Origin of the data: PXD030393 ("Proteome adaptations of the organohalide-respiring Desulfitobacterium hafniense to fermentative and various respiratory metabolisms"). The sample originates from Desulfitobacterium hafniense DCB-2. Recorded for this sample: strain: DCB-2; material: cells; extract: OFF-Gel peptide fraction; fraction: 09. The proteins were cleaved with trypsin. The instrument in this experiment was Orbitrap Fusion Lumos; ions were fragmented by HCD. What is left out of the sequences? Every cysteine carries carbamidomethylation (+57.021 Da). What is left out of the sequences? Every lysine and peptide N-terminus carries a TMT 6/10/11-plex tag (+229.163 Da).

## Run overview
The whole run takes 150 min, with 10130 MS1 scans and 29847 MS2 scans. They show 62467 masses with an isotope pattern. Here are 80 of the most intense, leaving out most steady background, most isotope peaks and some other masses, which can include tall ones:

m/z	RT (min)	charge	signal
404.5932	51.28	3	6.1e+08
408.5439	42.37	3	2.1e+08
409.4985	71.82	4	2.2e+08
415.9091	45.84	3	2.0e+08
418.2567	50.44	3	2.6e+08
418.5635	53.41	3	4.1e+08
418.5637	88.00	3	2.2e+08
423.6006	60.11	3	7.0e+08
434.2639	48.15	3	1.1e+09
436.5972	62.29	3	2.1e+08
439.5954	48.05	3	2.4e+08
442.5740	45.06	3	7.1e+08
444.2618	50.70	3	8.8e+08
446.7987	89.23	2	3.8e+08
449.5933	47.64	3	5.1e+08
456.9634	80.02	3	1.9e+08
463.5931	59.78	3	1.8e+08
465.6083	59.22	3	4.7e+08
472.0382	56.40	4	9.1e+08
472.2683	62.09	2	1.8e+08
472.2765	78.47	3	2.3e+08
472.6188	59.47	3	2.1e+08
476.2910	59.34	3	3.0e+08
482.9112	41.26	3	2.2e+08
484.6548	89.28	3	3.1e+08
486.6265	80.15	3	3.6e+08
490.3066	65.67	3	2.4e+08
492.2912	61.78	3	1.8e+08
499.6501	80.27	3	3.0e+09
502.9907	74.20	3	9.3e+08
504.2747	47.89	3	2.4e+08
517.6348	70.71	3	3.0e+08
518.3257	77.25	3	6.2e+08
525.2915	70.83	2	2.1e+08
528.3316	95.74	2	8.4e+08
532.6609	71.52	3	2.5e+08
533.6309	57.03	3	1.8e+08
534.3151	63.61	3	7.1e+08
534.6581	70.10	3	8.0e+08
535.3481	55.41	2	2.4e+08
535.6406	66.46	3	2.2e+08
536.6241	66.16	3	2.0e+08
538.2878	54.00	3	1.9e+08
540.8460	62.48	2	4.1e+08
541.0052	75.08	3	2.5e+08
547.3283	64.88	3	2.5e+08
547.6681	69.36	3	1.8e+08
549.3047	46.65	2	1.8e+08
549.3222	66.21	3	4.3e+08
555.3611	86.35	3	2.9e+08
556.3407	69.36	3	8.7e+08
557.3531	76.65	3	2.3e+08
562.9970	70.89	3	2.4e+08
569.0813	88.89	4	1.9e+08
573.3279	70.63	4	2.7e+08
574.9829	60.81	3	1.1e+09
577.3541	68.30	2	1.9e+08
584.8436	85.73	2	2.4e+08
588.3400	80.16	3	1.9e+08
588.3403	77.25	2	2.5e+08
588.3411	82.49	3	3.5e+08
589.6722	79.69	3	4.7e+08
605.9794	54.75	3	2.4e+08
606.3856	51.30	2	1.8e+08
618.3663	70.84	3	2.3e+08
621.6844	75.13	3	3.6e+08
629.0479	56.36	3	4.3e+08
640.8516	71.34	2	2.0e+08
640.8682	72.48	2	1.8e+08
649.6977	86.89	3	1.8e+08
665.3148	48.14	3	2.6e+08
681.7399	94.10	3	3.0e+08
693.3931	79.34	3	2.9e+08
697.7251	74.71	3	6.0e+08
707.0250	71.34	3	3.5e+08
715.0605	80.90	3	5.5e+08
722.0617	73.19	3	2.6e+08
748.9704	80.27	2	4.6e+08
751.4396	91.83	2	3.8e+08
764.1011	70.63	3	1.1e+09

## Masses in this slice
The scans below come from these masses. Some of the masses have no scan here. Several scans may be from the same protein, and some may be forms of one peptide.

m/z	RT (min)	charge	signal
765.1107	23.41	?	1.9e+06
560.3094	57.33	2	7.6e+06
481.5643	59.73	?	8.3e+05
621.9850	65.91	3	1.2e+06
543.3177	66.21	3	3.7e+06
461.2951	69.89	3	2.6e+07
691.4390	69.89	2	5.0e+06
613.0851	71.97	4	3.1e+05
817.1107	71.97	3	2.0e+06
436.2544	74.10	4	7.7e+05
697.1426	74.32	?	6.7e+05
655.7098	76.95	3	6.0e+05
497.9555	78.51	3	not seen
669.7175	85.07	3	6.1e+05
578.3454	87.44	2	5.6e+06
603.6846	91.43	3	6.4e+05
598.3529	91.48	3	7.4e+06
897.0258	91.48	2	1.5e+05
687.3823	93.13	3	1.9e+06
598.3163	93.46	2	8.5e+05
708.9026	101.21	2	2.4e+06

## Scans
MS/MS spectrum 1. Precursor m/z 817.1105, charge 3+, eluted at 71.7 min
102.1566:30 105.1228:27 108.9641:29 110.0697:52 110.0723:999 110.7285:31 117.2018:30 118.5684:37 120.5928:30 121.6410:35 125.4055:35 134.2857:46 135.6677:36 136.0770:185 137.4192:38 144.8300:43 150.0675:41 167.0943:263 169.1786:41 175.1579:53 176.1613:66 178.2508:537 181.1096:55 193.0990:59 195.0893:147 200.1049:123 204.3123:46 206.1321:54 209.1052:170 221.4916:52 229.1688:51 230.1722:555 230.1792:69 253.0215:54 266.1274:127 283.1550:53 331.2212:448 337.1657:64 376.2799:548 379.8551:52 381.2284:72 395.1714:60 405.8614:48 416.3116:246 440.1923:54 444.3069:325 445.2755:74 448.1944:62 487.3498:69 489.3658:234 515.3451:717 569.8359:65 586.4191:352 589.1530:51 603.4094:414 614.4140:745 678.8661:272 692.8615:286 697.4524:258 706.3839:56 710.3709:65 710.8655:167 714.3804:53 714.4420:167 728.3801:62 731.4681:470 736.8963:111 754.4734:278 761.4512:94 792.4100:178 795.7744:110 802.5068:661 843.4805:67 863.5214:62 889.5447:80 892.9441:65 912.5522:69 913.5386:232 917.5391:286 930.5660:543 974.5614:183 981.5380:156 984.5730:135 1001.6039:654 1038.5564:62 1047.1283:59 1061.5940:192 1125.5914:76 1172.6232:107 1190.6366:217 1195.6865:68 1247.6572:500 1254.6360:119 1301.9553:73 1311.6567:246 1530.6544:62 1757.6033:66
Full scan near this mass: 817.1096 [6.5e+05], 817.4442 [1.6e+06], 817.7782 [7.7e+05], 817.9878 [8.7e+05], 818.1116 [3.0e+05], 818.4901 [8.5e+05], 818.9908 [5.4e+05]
Peak assignments:
  110.0723 imm H
  136.0770 imm Y
  167.0943 int GH-28
  181.1096 int HA-28
  195.0893 int GH
  200.1049 int AQ
  209.1052 int HA
  230.1722 tag ion
  266.1274 int GHA
  331.2212 b1
  337.1657 int HAQ
  376.2799 y1
  395.1714 int Q[+0.9840]GHA
  416.3116 a2
  444.3069 b2
  487.3498 a3
  489.3658 y2
  515.3451 b3
  569.8359 y8^2
  586.4191 a4
  603.4094 y3
  614.4140 b4
  697.4524 b5-64
  706.3839 y11^2
  714.4420 y4-17
  731.4681 y4
  754.4734 b6-64
  761.4512 b5
  795.7744 precursor-64^3
  802.5068 y5
  913.5386 y6-17
  917.5391 b7-64
  930.5660 y6
  974.5614 b8-64
  981.5380 b7
  984.5730 y7-17
  1001.6039 y7
  1038.5564 b8
  1061.5940 b9-64
  1125.5914 b9
  1190.6366 b10-64
  1195.6865 y9
  1247.6572 b11-64
  1254.6360 b10
  1311.6567 b11
Top candidate: TIAVM[+15.9949]GYGSQ[+0.9840]GHAQAQNLK 99%

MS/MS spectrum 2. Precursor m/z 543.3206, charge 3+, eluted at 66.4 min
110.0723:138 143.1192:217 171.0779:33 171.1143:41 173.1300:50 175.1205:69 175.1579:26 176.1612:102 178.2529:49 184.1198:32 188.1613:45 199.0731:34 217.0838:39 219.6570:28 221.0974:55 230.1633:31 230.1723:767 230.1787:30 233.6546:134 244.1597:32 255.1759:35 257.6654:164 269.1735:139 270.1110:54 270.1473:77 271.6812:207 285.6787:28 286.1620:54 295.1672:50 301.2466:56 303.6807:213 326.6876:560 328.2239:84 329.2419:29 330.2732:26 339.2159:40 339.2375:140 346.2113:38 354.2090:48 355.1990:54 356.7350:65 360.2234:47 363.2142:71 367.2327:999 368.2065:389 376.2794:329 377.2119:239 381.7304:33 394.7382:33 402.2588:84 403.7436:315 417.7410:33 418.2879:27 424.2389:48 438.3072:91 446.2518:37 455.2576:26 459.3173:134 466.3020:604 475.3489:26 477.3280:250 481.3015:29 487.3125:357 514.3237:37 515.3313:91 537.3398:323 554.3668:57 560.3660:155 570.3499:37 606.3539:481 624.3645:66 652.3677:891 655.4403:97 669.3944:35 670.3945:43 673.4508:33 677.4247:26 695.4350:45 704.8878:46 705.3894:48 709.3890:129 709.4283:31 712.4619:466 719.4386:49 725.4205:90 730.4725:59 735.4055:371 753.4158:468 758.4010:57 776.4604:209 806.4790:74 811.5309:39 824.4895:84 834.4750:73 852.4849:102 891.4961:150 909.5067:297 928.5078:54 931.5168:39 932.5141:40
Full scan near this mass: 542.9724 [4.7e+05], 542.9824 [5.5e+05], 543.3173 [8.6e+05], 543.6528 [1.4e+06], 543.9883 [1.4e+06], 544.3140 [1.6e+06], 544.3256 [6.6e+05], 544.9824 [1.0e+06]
Peak assignments: -
Top candidate: unidentified

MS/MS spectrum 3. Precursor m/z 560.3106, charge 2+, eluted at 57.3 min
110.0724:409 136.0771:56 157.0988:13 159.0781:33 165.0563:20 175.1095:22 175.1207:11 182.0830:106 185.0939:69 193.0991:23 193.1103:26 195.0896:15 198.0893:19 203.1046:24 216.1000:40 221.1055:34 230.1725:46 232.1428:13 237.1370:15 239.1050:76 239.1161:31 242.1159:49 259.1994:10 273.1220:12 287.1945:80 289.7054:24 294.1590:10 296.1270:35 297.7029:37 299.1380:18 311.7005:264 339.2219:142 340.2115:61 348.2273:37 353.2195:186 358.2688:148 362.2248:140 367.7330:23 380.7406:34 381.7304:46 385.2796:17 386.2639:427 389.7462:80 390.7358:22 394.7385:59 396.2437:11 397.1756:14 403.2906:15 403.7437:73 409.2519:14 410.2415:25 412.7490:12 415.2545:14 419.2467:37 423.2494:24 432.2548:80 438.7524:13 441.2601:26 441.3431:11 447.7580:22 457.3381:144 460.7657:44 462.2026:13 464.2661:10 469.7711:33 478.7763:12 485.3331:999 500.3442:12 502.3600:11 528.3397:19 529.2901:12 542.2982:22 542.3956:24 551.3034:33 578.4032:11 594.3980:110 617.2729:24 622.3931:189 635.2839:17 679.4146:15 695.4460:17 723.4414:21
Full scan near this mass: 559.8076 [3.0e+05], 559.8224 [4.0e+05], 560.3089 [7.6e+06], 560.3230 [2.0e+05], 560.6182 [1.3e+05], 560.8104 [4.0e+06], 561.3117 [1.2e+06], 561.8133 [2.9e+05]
Peak assignments:
  110.0724 imm H
  136.0771 imm Y
  159.0781 int TG
  175.1095 int TT-28
  182.0830 y1
  185.0939 int TT-18
  198.0893 int TGG-18
  203.1046 int TT
  216.1000 int TGG
  221.1055 int HT-18
  230.1725 tag ion
  237.1370 int VH
  239.1050 y2
  239.1161 int HT
  259.1994 a1
  287.1945 b1
  296.1270 y3
  311.7005 b4^2
  353.2195 b5-18^2
  358.2688 a2
  362.2248 b5^2
  386.2639 b2
  397.1756 y4
  403.7437 b6-18^2
  412.7490 b6^2
  432.2548 b7-18^2
  441.2601 b7^2
  457.3381 a3
  460.7657 b8-18^2
  469.7711 b8^2
  485.3331 b3
  551.3034 precursor-18^2
  594.3980 a4
  617.2729 y6-18
  622.3931 b4
  635.2839 y6
  695.4460 a5
  723.4414 b5
Top candidate: GVVHTTGGY 99%

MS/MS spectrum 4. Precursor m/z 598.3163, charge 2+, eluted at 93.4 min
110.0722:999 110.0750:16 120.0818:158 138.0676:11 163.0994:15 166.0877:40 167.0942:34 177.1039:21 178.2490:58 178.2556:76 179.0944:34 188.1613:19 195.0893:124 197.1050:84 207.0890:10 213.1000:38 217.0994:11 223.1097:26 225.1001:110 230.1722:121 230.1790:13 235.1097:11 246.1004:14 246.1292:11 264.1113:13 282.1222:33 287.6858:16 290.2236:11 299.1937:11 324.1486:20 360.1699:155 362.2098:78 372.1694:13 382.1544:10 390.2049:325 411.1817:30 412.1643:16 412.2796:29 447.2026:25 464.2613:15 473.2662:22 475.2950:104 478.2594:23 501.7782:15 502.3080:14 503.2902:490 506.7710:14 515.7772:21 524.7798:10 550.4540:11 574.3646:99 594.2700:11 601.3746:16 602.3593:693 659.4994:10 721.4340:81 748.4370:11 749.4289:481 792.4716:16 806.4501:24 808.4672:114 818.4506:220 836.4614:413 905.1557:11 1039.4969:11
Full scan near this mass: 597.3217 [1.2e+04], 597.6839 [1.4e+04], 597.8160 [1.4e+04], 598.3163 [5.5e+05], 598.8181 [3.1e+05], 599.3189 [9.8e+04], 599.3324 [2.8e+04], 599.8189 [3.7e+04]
Peak assignments:
  110.0722 imm H
  120.0818 imm F
  166.0877 y1
  167.0942 int HG-28
  195.0893 int HG
  197.1050 int SH-28
  207.0890 int SH-18
  217.0994 int FS-18
  223.1097 y2
  225.1001 int SH
  230.1722 tag ion
  235.1097 int FS
  264.1113 int SHG-18
  282.1222 int SHG
  360.1699 y3
  362.2098 a1
  372.1694 int FSH
  390.2049 b1
  447.2026 y4
  475.2950 a2
  478.2594 b6-18^2
  503.2902 b2
  506.7710 b7-18^2
  515.7772 b7^2
  574.3646 a3
  594.2700 y5
  602.3593 b3
  721.4340 a4
  749.4289 b4
  808.4672 a5
  818.4506 b5-18
  836.4614 b5
Top candidate: CLVFSHGF 99%

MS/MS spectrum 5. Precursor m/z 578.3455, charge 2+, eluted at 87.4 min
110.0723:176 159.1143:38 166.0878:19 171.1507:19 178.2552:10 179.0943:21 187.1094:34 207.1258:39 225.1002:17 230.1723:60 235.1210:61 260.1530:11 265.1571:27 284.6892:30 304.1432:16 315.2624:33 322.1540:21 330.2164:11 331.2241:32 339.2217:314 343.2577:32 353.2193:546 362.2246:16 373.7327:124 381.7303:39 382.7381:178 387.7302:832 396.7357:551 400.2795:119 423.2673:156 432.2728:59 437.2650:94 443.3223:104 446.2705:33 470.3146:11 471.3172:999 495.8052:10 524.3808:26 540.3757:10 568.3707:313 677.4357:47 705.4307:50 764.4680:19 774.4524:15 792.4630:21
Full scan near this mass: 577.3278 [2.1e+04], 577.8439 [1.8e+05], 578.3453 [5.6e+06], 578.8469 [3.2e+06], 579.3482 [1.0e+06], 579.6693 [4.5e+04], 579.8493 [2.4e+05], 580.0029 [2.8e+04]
Peak assignments:
  110.0723 imm H
  159.1143 int SV-28
  166.0878 y1
  187.1094 int SV
  207.1258 int PH-28
  225.1002 int HS
  230.1723 tag ion
  235.1210 int PH
  265.1571 y2
  304.1432 int PHS-18
  315.2624 a1
  322.1540 int PHS
  343.2577 b1
  353.2193 b5^2
  387.7302 b6-18^2
  396.7357 b6^2
  400.2795 b2
  437.2650 b7-18^2
  443.3223 a3
  446.2705 b7^2
  471.3172 b3
  495.8052 b8^2
  540.3757 a4
  568.3707 b4
  677.4357 a5
  705.4307 b5
  764.4680 a6
  774.4524 b6-18
  792.4630 b6
Top candidate: IGAPHSVVF 99%

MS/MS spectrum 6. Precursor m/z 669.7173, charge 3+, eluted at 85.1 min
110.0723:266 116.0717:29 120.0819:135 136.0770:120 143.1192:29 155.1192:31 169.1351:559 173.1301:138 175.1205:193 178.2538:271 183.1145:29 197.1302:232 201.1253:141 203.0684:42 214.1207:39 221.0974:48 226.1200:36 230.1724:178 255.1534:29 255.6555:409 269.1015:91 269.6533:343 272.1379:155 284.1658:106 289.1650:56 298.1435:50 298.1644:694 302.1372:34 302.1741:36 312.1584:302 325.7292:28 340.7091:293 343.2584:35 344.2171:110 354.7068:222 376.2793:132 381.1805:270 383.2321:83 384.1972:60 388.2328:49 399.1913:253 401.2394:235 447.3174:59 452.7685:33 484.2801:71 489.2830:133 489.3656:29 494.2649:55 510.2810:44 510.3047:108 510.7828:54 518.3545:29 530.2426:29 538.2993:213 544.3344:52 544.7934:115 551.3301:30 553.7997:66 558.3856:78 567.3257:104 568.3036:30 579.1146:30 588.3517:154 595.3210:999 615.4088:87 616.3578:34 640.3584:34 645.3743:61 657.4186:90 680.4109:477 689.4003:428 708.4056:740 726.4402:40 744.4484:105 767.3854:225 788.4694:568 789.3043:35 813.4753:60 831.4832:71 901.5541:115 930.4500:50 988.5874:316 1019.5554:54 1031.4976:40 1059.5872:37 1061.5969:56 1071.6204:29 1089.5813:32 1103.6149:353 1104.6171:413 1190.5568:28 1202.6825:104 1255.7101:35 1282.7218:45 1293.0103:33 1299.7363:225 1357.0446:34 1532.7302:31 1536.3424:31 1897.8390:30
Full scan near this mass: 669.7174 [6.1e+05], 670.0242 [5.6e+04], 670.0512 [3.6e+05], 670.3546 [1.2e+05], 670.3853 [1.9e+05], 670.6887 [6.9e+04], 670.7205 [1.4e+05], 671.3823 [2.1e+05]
Peak assignments:
  110.0723 imm H
  169.1351 int PV-28
  173.1301 int SI-28
  175.1205 y1
  183.1145 int SI-18
  197.1302 int PV
  201.1253 int SI
  203.0684 int DS
  214.1207 int VN
  230.1724 tag ion
  269.6533 b3^2
  272.1379 y2-17
  284.1658 int TVT-18
  289.1650 y2
  298.1644 b4^2
  302.1372 int VDS
  302.1741 int TVT
  312.1584 int PVD
  344.2171 b1
  354.7068 b5^2
  383.2321 b2-18
  388.2328 y3
  399.1913 int PVDS
  401.2394 b2
  452.7685 b7^2
  489.2830 y4
  510.2810 b8^2
  510.3047 a3
  510.7828 b8^2 13C
  538.2993 b3
  544.7934 b9-18^2
  553.7997 b9^2
  567.3257 a4
  588.3517 y5
  595.3210 b4
  680.4109 a5
  689.4003 y6
  708.4056 b5
  788.4694 y7
  901.5541 y8
  988.5874 y9
  1019.5554 b8
  1103.6149 y10
  1104.6171 y10 13C
  1202.6825 y11
  1282.7218 y12-17
  1299.7363 y12
Top candidate: NGHGIPVDSIVTVTVNR 99%

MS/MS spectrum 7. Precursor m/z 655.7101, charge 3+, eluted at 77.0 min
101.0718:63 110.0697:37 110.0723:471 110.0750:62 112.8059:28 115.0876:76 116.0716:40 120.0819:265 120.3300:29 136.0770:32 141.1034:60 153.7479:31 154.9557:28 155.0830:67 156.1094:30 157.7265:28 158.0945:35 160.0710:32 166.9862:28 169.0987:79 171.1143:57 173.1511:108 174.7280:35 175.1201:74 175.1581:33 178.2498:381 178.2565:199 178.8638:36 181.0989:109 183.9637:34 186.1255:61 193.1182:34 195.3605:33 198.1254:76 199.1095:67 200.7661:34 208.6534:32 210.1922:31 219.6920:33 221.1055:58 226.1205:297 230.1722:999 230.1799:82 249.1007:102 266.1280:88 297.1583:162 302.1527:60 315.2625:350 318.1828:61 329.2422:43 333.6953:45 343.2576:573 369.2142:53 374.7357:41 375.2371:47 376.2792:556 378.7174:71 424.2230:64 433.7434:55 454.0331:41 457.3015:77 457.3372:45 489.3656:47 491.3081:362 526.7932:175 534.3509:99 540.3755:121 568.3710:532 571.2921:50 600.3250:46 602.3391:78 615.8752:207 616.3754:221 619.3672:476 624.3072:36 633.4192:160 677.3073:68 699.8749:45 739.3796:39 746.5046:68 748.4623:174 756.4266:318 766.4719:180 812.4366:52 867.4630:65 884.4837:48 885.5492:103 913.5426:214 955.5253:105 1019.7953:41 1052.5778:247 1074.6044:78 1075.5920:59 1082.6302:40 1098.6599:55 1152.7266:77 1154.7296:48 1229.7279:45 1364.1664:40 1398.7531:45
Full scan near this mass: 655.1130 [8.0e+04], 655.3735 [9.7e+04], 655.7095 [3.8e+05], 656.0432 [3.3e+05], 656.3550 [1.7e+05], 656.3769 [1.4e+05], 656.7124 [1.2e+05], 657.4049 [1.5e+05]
Peak assignments:
  101.0718 imm Q
  110.0723 imm H
  120.0819 imm F
  141.1034 int PA-28
  169.0987 int PA
  171.1143 int PT-28
  181.0989 int PT-18
  198.1254 int PQ-28
  199.1095 int PT
  226.1205 int PQ
  230.1722 tag ion
  266.1280 int QH
  297.1583 int PAQ
  315.2625 a1
  343.2576 b1
  376.2792 y1
  378.7174 y4^2
  424.2230 int PQPT
  433.7434 y5-18^2
  491.3081 y2
  526.7932 y7^2
  540.3755 a3
  568.3710 b3
  571.2921 int PQPTF
  600.3250 y8^2
  602.3391 y3-17
  619.3672 y3
  677.3073 int PAQHQD
  748.4623 b5-18
  756.4266 y4
  766.4719 b5
  867.4630 y5-17
  884.4837 y5
  885.5492 a6
  913.5426 b6
  955.5253 y6
  1052.5778 y7
Top candidate: IPQPTFPAQHQDK 99%

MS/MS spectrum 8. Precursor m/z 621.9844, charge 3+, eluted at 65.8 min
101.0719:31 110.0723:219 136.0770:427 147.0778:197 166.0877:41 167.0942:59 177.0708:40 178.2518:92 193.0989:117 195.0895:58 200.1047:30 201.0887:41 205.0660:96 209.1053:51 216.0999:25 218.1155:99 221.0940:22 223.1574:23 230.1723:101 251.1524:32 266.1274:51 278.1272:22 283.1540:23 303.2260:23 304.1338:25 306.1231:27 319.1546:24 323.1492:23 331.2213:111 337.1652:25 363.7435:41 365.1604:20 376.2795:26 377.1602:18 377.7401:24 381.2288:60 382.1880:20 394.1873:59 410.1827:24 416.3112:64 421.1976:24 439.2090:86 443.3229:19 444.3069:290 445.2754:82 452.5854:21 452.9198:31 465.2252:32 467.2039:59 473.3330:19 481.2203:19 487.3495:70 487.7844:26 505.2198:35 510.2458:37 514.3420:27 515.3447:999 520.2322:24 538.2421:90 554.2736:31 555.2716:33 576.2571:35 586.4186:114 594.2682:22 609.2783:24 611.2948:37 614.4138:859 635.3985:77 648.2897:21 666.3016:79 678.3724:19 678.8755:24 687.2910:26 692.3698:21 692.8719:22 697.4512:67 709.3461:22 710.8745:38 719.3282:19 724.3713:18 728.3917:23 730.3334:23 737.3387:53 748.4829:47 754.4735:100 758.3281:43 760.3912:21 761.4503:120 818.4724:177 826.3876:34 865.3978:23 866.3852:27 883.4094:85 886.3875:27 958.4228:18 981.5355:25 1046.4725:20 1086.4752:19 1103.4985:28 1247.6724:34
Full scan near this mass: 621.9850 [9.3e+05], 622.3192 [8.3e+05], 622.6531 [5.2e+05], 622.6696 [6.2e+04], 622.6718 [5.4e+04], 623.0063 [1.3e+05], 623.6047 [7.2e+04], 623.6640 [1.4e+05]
Compared with scan 1, this peptide measures about 585.38 Da lighter. The peaks in common include scan 1's b1, b2, b3, b4, b5 and b7.
Peak assignments:
  101.0719 imm Q
  110.0723 imm H
  136.0770 imm Y
  147.0778 y1
  167.0942 int GH-28
  177.0708 int M[+15.9949]G-28
  193.0989 int GY-28
  195.0895 int GH
  200.1047 y2-18
  201.0887 y2-17
  205.0660 int M[+15.9949]G
  209.1053 int HA
  216.0999 int SQ
  218.1155 y2
  221.0940 int GY
  230.1723 tag ion
  266.1274 int GHA
  303.2260 a1
  304.1338 int VM[+15.9949]G
  323.1492 int QGH
  331.2213 b1
  337.1652 int HAQ
  394.1873 int QGHA
  410.1827 int SQGH
  416.3112 a2
  444.3069 b2
  467.2039 int VM[+15.9949]GY
  487.3495 a3
  515.3447 b3
  554.2736 y5
  586.4186 a4
  594.2682 y6-17
  611.2948 y6
  614.4138 b4
  666.3016 y13-18^2
  697.4512 b5-64
  724.3713 b12^2
  754.4735 b6-64
  761.4503 b5
  818.4724 b6
  826.3876 y8
  865.3978 y9-18
  866.3852 y9-17
  883.4094 y9
  981.5355 b7
  1046.4725 y10
  1086.4752 y11-17
  1103.4985 y11
Top candidate: TIAVM[+15.9949]GYGSQGHAQAQ 99%

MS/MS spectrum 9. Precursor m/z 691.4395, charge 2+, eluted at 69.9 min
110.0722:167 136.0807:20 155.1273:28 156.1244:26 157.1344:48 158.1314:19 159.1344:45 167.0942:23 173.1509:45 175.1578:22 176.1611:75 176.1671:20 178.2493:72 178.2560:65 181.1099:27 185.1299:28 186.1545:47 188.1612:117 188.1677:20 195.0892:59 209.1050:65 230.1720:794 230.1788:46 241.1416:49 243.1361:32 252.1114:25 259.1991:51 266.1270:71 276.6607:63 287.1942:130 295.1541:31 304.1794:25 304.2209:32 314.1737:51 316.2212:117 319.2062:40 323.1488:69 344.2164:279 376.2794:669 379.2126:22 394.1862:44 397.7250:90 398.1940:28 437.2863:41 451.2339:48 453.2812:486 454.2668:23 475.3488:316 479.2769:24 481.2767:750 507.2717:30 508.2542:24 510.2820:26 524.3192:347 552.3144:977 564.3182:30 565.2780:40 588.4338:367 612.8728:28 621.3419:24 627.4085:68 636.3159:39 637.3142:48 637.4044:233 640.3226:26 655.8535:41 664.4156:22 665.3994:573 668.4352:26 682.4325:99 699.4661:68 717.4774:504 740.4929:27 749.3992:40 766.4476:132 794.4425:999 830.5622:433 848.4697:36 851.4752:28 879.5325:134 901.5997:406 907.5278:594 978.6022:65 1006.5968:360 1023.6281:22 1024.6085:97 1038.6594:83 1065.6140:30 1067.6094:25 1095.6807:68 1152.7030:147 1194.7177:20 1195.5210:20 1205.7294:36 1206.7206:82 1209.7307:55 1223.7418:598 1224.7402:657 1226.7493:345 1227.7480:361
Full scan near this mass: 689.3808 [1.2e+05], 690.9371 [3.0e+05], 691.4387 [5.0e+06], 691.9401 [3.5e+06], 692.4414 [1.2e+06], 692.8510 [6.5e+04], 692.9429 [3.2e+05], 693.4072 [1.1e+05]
Peak assignments:
  110.0722 imm H
  157.1344 int AI-28
  167.0942 int GH-28
  181.1099 int HA-28
  185.1299 int AI
  195.0892 int GH
  209.1050 int HA
  230.1720 tag ion
  243.1361 int IE
  259.1991 a1
  266.1270 int GHA
  276.6607 b4^2
  287.1942 b1
  314.1737 int AIE
  316.2212 a2
  344.2164 b2
  376.2794 y1
  379.2126 int GHAI
  397.7250 b6^2
  451.2339 int HAIE
  453.2812 a3
  454.2668 b7^2
  475.3488 y2
  481.2767 b3
  524.3192 a4
  552.3144 b4
  588.4338 y3
  637.4044 a5
  665.3994 b5
  682.4325 precursor-18^2
  699.4661 y4-18
  717.4774 y4
  766.4476 a6
  794.4425 b6
  830.5622 y5
  879.5325 a7
  901.5997 y6
  907.5278 b7
  978.6022 a8
  1006.5968 b8
  1038.6594 y7
  1095.6807 y8
Top candidate: GGHAIELVK 99%

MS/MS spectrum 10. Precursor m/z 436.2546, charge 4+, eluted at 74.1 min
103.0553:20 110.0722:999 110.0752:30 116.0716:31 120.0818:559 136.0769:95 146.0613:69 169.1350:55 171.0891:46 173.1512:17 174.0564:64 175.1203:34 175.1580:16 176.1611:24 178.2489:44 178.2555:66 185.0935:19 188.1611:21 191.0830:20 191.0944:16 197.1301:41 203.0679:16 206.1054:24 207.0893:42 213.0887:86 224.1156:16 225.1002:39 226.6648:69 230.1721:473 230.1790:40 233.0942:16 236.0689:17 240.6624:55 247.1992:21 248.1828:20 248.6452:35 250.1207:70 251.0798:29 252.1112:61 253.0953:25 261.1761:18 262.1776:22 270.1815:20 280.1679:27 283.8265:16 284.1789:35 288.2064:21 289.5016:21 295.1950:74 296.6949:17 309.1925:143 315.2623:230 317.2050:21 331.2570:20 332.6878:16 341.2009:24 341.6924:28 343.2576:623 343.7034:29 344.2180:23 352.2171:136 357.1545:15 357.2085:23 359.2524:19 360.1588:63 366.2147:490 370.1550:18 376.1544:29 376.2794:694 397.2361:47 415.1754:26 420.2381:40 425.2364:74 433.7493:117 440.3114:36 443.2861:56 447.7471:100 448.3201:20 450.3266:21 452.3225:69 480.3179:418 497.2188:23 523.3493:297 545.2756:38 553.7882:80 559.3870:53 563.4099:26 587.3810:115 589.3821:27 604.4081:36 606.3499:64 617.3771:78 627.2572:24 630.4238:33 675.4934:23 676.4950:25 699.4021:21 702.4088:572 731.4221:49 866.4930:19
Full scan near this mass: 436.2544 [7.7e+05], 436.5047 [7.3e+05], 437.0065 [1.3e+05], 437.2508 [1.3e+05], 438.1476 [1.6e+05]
Peak assignments:
  110.0722 imm H
  120.0818 imm F
  136.0769 imm Y
  185.0935 int PD-28
  213.0887 int PD
  224.1156 int HN-28
  230.1721 tag ion
  240.6624 b2^2
  252.1112 int HN
  262.1776 y2^2
  309.1925 b3^2
  315.2623 a1
  343.2576 b1
  357.2085 b4-18^2
  359.2524 y1-17
  366.2147 b4^2
  376.1544 int YPD
  376.2794 y1
  415.1754 int HNY
  447.7471 b5^2
  452.3225 a2
  480.3179 b2
  523.3493 y2
  545.2756 b7-17^2
  553.7882 b7^2
  589.3821 a3
  617.3771 b3
  731.4221 b4
Top candidate: IHHNYPDLFK 99%

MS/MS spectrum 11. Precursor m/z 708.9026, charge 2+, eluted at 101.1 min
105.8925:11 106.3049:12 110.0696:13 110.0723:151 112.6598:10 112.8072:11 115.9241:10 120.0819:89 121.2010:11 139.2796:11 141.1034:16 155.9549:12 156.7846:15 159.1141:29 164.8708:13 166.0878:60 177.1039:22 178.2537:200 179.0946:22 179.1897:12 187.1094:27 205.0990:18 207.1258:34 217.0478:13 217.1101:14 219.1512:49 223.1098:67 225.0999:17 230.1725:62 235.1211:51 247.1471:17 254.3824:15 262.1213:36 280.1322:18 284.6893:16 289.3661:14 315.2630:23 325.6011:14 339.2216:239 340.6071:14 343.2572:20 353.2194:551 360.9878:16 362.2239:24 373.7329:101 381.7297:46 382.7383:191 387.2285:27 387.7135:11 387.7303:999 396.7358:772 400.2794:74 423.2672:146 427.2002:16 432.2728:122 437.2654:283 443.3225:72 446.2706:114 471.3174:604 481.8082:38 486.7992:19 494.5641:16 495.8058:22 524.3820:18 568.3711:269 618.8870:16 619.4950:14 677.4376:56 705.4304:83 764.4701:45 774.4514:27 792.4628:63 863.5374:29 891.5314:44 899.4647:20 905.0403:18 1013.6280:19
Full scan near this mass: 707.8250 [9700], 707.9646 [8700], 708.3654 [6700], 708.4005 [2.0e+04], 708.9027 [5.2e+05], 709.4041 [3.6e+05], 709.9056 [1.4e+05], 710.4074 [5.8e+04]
Relative to scan 5, the neutral mass is about 261.11 Da heavier. Shared peaks include that scan's b3, b4, b5, b6, b6^2, b7^2, b8^2 and y1.
Peak assignments:
  110.0723 imm H
  120.0819 imm F
  159.1141 int SV-28
  166.0878 y1
  187.1094 int SV
  205.0990 y2-18
  207.1258 int PH-28
  219.1512 int VF-28
  223.1098 y2
  225.0999 int HS
  230.1725 tag ion
  235.1211 int PH
  247.1471 int VF
  262.1213 y3-18
  280.1322 y3
  315.2630 a1
  343.2572 b1
  387.7303 b6-18^2
  396.7358 b6^2
  400.2794 b2
  427.2002 y4
  437.2654 b7-18^2
  443.3225 a3
  446.2706 b7^2
  471.3174 b3
  486.7992 b8-18^2
  495.8058 b8^2
  568.3711 b4
  677.4376 a5
  705.4304 b5
  764.4701 a6
  774.4514 b6-18
  792.4628 b6
  863.5374 a7
  891.5314 b7
Top candidate: IGAPHSVVFGGF 99%

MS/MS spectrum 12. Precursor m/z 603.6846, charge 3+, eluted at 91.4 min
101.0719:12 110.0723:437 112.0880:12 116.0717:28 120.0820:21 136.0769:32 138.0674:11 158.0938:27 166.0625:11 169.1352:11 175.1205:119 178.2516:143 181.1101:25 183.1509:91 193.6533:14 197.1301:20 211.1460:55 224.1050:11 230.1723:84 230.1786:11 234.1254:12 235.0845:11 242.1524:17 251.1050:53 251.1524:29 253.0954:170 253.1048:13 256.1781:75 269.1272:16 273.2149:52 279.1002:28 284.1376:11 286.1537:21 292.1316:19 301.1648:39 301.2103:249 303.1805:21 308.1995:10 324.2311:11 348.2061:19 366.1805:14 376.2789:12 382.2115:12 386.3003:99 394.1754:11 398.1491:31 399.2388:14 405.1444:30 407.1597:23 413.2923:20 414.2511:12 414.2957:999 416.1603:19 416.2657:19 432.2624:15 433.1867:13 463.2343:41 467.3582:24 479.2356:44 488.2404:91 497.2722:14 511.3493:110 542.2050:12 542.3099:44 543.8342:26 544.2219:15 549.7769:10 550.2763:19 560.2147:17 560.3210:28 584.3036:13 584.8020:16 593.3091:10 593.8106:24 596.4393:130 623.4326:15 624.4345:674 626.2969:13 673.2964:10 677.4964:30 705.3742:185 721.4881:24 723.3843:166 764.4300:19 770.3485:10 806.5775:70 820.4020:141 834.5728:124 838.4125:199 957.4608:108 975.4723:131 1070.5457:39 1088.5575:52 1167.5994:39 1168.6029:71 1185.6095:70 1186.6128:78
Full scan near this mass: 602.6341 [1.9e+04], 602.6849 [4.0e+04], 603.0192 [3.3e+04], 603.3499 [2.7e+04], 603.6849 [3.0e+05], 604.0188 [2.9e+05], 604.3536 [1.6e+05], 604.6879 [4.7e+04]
Peak assignments: -
Top candidate: unidentified

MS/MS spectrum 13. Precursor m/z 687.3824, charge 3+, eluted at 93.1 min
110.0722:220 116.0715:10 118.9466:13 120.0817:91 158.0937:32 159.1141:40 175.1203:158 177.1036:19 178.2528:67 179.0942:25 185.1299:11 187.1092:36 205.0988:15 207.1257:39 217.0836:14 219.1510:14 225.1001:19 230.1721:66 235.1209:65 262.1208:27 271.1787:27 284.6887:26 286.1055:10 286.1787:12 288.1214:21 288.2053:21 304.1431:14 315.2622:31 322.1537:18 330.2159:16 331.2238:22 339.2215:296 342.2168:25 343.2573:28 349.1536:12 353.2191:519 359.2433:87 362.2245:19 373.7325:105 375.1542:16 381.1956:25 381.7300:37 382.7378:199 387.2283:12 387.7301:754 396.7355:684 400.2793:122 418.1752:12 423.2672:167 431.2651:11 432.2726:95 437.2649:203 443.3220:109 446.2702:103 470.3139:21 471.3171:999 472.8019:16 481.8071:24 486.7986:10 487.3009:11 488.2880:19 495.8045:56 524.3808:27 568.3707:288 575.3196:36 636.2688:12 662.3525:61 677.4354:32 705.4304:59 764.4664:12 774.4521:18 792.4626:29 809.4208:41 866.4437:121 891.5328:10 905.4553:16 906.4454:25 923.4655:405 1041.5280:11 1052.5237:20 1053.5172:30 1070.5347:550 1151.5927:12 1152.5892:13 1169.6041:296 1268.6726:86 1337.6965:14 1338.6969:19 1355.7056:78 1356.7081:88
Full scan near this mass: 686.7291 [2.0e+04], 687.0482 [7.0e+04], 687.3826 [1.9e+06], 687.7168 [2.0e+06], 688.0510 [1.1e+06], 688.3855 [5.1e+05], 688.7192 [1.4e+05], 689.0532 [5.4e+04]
Against scan 11, this peptide measures about 643.33 Da heavier. Shared peaks include that scan's b3, b4, b5, b6, b6^2, b7, b7^2 and b8^2. Moved by the same mass: that scan's y1 to 809.4208 (y7 here), y2 to 866.4437 (y8 here), y3 to 923.4655 (y9 here), y4 to 1070.5347 (y10 here).
Peak assignments:
  110.0722 imm H
  120.0817 imm F
  158.0937 y1-17
  159.1141 int SV-28
  175.1203 y1
  177.1036 int FG-28
  185.1299 int AL
  187.1092 int SV
  205.0988 int FG
  207.1257 int PH-28
  217.0836 int SE
  225.1001 int HS
  230.1721 tag ion
  235.1209 int PH
  262.1208 int FGG
  271.1787 y2-17
  286.1787 int SVV
  288.1214 int SEA
  288.2053 y2
  304.1431 int PHS-18
  315.2622 a1
  322.1537 int PHS
  342.2168 y3-17
  343.2573 b1
  349.1536 int GGFS
  353.2191 b5^2
  359.2433 y3
  375.1542 int SSEA
  387.7301 b6-18^2
  396.7355 b6^2
  400.2793 b2
  437.2649 b7-18^2
  443.3220 a3
  446.2702 b7^2
  471.3171 b3
  486.7986 b8-18^2
  487.3009 b8-18^2 13C
  488.2880 y4
  495.8045 b8^2
  568.3707 b4
  575.3196 y5
  662.3525 y6
  677.4354 a5
  705.4304 b5
  764.4664 a6
  774.4521 b6-18
  792.4626 b6
  809.4208 y7
  866.4437 y8
  891.5328 b7
  905.4553 y9-18
  906.4454 y9-17
  923.4655 y9
  1052.5237 y10-18
  1053.5172 y10-17
  1070.5347 y10
  1151.5927 y11-18
  1152.5892 y11-18 13C
  1169.6041 y11
  1268.6726 y12
  1337.6965 y13-18
  1338.6969 y13-18 13C
  1355.7056 y13
  1356.7081 y13 13C
Top candidate: IGAPHSVVFGGFSSEALR 99%

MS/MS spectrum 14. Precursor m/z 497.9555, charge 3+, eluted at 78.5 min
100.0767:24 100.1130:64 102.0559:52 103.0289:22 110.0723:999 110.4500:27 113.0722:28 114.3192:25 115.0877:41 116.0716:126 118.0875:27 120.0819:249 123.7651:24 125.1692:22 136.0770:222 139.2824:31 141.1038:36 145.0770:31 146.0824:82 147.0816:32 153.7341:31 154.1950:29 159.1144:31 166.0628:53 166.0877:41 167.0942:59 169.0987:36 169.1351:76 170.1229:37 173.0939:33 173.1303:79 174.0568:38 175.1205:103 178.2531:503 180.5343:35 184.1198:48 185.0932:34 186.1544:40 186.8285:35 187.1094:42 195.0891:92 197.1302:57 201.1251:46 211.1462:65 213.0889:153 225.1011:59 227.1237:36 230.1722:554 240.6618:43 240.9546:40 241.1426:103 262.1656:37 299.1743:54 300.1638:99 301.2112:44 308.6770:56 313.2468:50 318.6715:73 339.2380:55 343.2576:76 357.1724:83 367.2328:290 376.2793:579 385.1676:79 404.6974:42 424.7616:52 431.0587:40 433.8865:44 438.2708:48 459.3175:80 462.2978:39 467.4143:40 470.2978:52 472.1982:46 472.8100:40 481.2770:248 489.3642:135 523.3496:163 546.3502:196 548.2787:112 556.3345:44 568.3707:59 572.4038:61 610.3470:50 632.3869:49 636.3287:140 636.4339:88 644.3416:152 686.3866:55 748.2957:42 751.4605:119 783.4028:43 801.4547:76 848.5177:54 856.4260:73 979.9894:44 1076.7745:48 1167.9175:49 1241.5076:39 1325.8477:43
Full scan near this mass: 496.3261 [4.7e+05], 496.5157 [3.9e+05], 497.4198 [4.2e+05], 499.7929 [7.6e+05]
Against scan 10, the neutral mass is about 250.14 Da lighter. The peaks in common include that scan's y1 and y2. Shifted by that mass, divided by the ion's charge: scan 10's b3 to 367.2328 (b1 here), b3^2 to 184.1198 (b1^2 here), b4 to 481.2770 (b2 here), b4^2 to 241.1426 (b2^2 here).
Peak assignments:
  110.0723 imm H
  120.0819 imm F
  136.0770 imm Y
  184.1198 b1^2
  230.1722 tag ion
  241.1426 b2^2
  339.2380 a1
  367.2328 b1
  376.2793 y1
  424.7616 y5^2
  481.2770 b2
  523.3496 y2
  636.4339 y3
  644.3416 b3
  751.4605 y4
  848.5177 y5
  856.4260 b5
Top candidate: HNYPDLFK 99%

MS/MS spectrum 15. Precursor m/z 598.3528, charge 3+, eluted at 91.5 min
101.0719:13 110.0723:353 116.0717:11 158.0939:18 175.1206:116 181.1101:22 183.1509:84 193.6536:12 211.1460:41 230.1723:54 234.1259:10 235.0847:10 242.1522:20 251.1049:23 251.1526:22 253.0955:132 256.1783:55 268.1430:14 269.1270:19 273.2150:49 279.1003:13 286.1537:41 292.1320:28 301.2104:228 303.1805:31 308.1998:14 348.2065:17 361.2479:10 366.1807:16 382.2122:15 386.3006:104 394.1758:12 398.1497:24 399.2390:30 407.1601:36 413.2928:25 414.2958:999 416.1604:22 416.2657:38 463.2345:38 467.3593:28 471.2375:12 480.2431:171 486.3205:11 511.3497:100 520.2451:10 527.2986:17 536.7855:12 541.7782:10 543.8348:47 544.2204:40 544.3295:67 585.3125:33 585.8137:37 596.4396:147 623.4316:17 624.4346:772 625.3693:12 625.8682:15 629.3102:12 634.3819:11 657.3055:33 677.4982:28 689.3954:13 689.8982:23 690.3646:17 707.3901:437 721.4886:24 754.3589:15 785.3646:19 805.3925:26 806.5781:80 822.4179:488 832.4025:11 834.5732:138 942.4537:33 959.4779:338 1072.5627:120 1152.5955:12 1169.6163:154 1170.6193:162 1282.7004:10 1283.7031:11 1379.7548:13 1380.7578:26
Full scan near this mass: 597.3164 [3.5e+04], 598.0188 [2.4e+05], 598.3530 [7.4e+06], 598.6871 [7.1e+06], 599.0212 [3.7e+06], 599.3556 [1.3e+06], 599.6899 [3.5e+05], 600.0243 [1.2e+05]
Peak assignments:
  101.0719 imm Q
  110.0723 imm H
  158.0939 y1-17
  175.1206 y1
  183.1509 int IP-28
  211.1460 int IP
  230.1723 tag ion
  242.1522 int QL
  251.1049 int DY-28
  251.1526 int LH
  253.0955 int HD
  273.2150 a1
  279.1003 int DY
  286.1537 y2-17
  292.1320 int YQ
  301.2104 b1
  303.1805 y2
  308.1998 int PLP
  348.2065 int PLH
  366.1807 int LHD
  386.3006 a2
  399.2390 y3-17
  407.1601 int DYQ
  414.2958 b2
  416.1604 int HDY
  416.2657 y3
  463.2345 int PLHD
  471.2375 y7-18^2
  480.2431 y7^2
  486.3205 b7^2
  511.3497 b3
  520.2451 int DYQL
  527.2986 y4-17
  536.7855 y8^2
  543.8348 b8^2
  544.2204 int HDYQ
  544.3295 y4
  585.3125 y9^2
  585.8137 y9^2 13C
  596.4396 a4
  624.4346 b4
  625.3693 b9^2
  625.8682 b9^2 13C
  689.3954 b10^2
  690.3646 y5-17
  707.3901 y5
  721.4886 b5
  754.3589 int PLHDYQ
  805.3925 y6-17
  806.5781 a6
  822.4179 y6
  834.5732 b6
  942.4537 y7-17
  959.4779 y7
  1072.5627 y8
  1152.5955 y9-17
  1169.6163 y9
  1170.6193 y9 13C
  1282.7004 y10
  1283.7031 y10 13C
  1379.7548 y11
Top candidate: AIPLPLHDYQLQR 99%

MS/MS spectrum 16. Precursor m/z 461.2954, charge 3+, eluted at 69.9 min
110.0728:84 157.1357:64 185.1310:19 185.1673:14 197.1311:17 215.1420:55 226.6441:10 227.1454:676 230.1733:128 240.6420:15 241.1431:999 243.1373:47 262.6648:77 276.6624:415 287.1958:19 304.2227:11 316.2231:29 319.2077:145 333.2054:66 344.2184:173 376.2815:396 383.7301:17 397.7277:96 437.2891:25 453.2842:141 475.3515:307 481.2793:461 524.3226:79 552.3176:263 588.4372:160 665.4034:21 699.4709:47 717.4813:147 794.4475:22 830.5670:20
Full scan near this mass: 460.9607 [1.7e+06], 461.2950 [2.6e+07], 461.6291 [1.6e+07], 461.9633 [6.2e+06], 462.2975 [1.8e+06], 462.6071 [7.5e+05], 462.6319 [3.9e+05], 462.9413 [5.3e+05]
Same neutral mass as scan 9, at another charge and at about the same time. The peaks in common include that scan's b5, b6, b6^2, y1, y2, y3, y4 and y5.
Peak assignments:
  110.0728 imm H
  157.1357 int AI-28
  185.1310 int AI
  215.1420 int IE-28
  230.1733 tag ion
  241.1431 b3^2
  243.1373 int IE
  276.6624 b4^2
  287.1958 b1
  316.2231 a2
  333.2054 b5^2
  344.2184 b2
  376.2815 y1
  397.7277 b6^2
  453.2842 a3
  475.3515 y2
  481.2793 b3
  524.3226 a4
  552.3176 b4
  588.4372 y3
  665.4034 b5
  699.4709 y4-18
  717.4813 y4
  794.4475 b6
  830.5670 y5
Top candidate: GGHAIELVK 99%

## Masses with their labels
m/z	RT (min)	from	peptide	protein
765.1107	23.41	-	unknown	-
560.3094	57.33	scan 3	GVVHTTGGY	acsA
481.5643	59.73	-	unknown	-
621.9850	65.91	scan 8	TIAVM[+15.9949]GYGSQGHAQAQ	ilvC
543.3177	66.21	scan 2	unknown	-
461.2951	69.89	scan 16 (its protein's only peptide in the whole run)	GGHAIELVK	murI (rests on one peptide)
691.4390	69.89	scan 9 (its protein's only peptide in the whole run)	GGHAIELVK	murI (rests on one peptide)
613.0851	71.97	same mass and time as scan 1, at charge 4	TIAVM[+15.9949]GYGSQ[+0.9840]GHAQAQNLK	ilvC
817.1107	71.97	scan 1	TIAVM[+15.9949]GYGSQ[+0.9840]GHAQAQNLK	ilvC
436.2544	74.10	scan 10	IHHNYPDLFK	Cysteine-rich domain-containing protein (B8G1M5)
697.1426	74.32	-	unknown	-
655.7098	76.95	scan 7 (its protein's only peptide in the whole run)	IPQPTFPAQHQDK	Short-chain dehydrogenase/reductase SDR (B8FV94) (rests on one peptide)
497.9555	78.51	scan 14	HNYPDLFK	Cysteine-rich domain-containing protein (B8G1M5)
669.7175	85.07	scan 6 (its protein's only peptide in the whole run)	NGHGIPVDSIVTVTVNR	YcdC (B8FQG2) (rests on one peptide)
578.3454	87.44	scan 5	IGAPHSVVF	acsA
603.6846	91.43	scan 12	unknown	-
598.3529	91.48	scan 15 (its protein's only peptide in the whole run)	AIPLPLHDYQLQR	rodA (rests on one peptide)
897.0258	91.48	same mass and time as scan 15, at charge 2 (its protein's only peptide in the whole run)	AIPLPLHDYQLQR	rodA (rests on one peptide)
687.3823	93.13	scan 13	IGAPHSVVFGGFSSEALR	acsA
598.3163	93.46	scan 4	CLVFSHGF	ilvC
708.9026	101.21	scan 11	IGAPHSVVFGGF	acsA

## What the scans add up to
- Scans 1, 4 and 8: 3 peptides of Ketol-acid reductoisomerase (NADP(+)) (ilvC, B8FU98). These scans cover residues 19-37 and 103-110 of its 333 residues.
- Scans 3, 5, 11 and 13: 4 peptides of Acetyl-coenzyme A synthetase (acsA, B8FTY5). These scans cover residues 155-172 and 271-279 of its 643 residues.
- Scans 10 and 14: 2 peptides of Cysteine-rich domain-containing protein (Dhaf_3259, B8G1M5). These scans cover residues 83-92 of its 240 residues.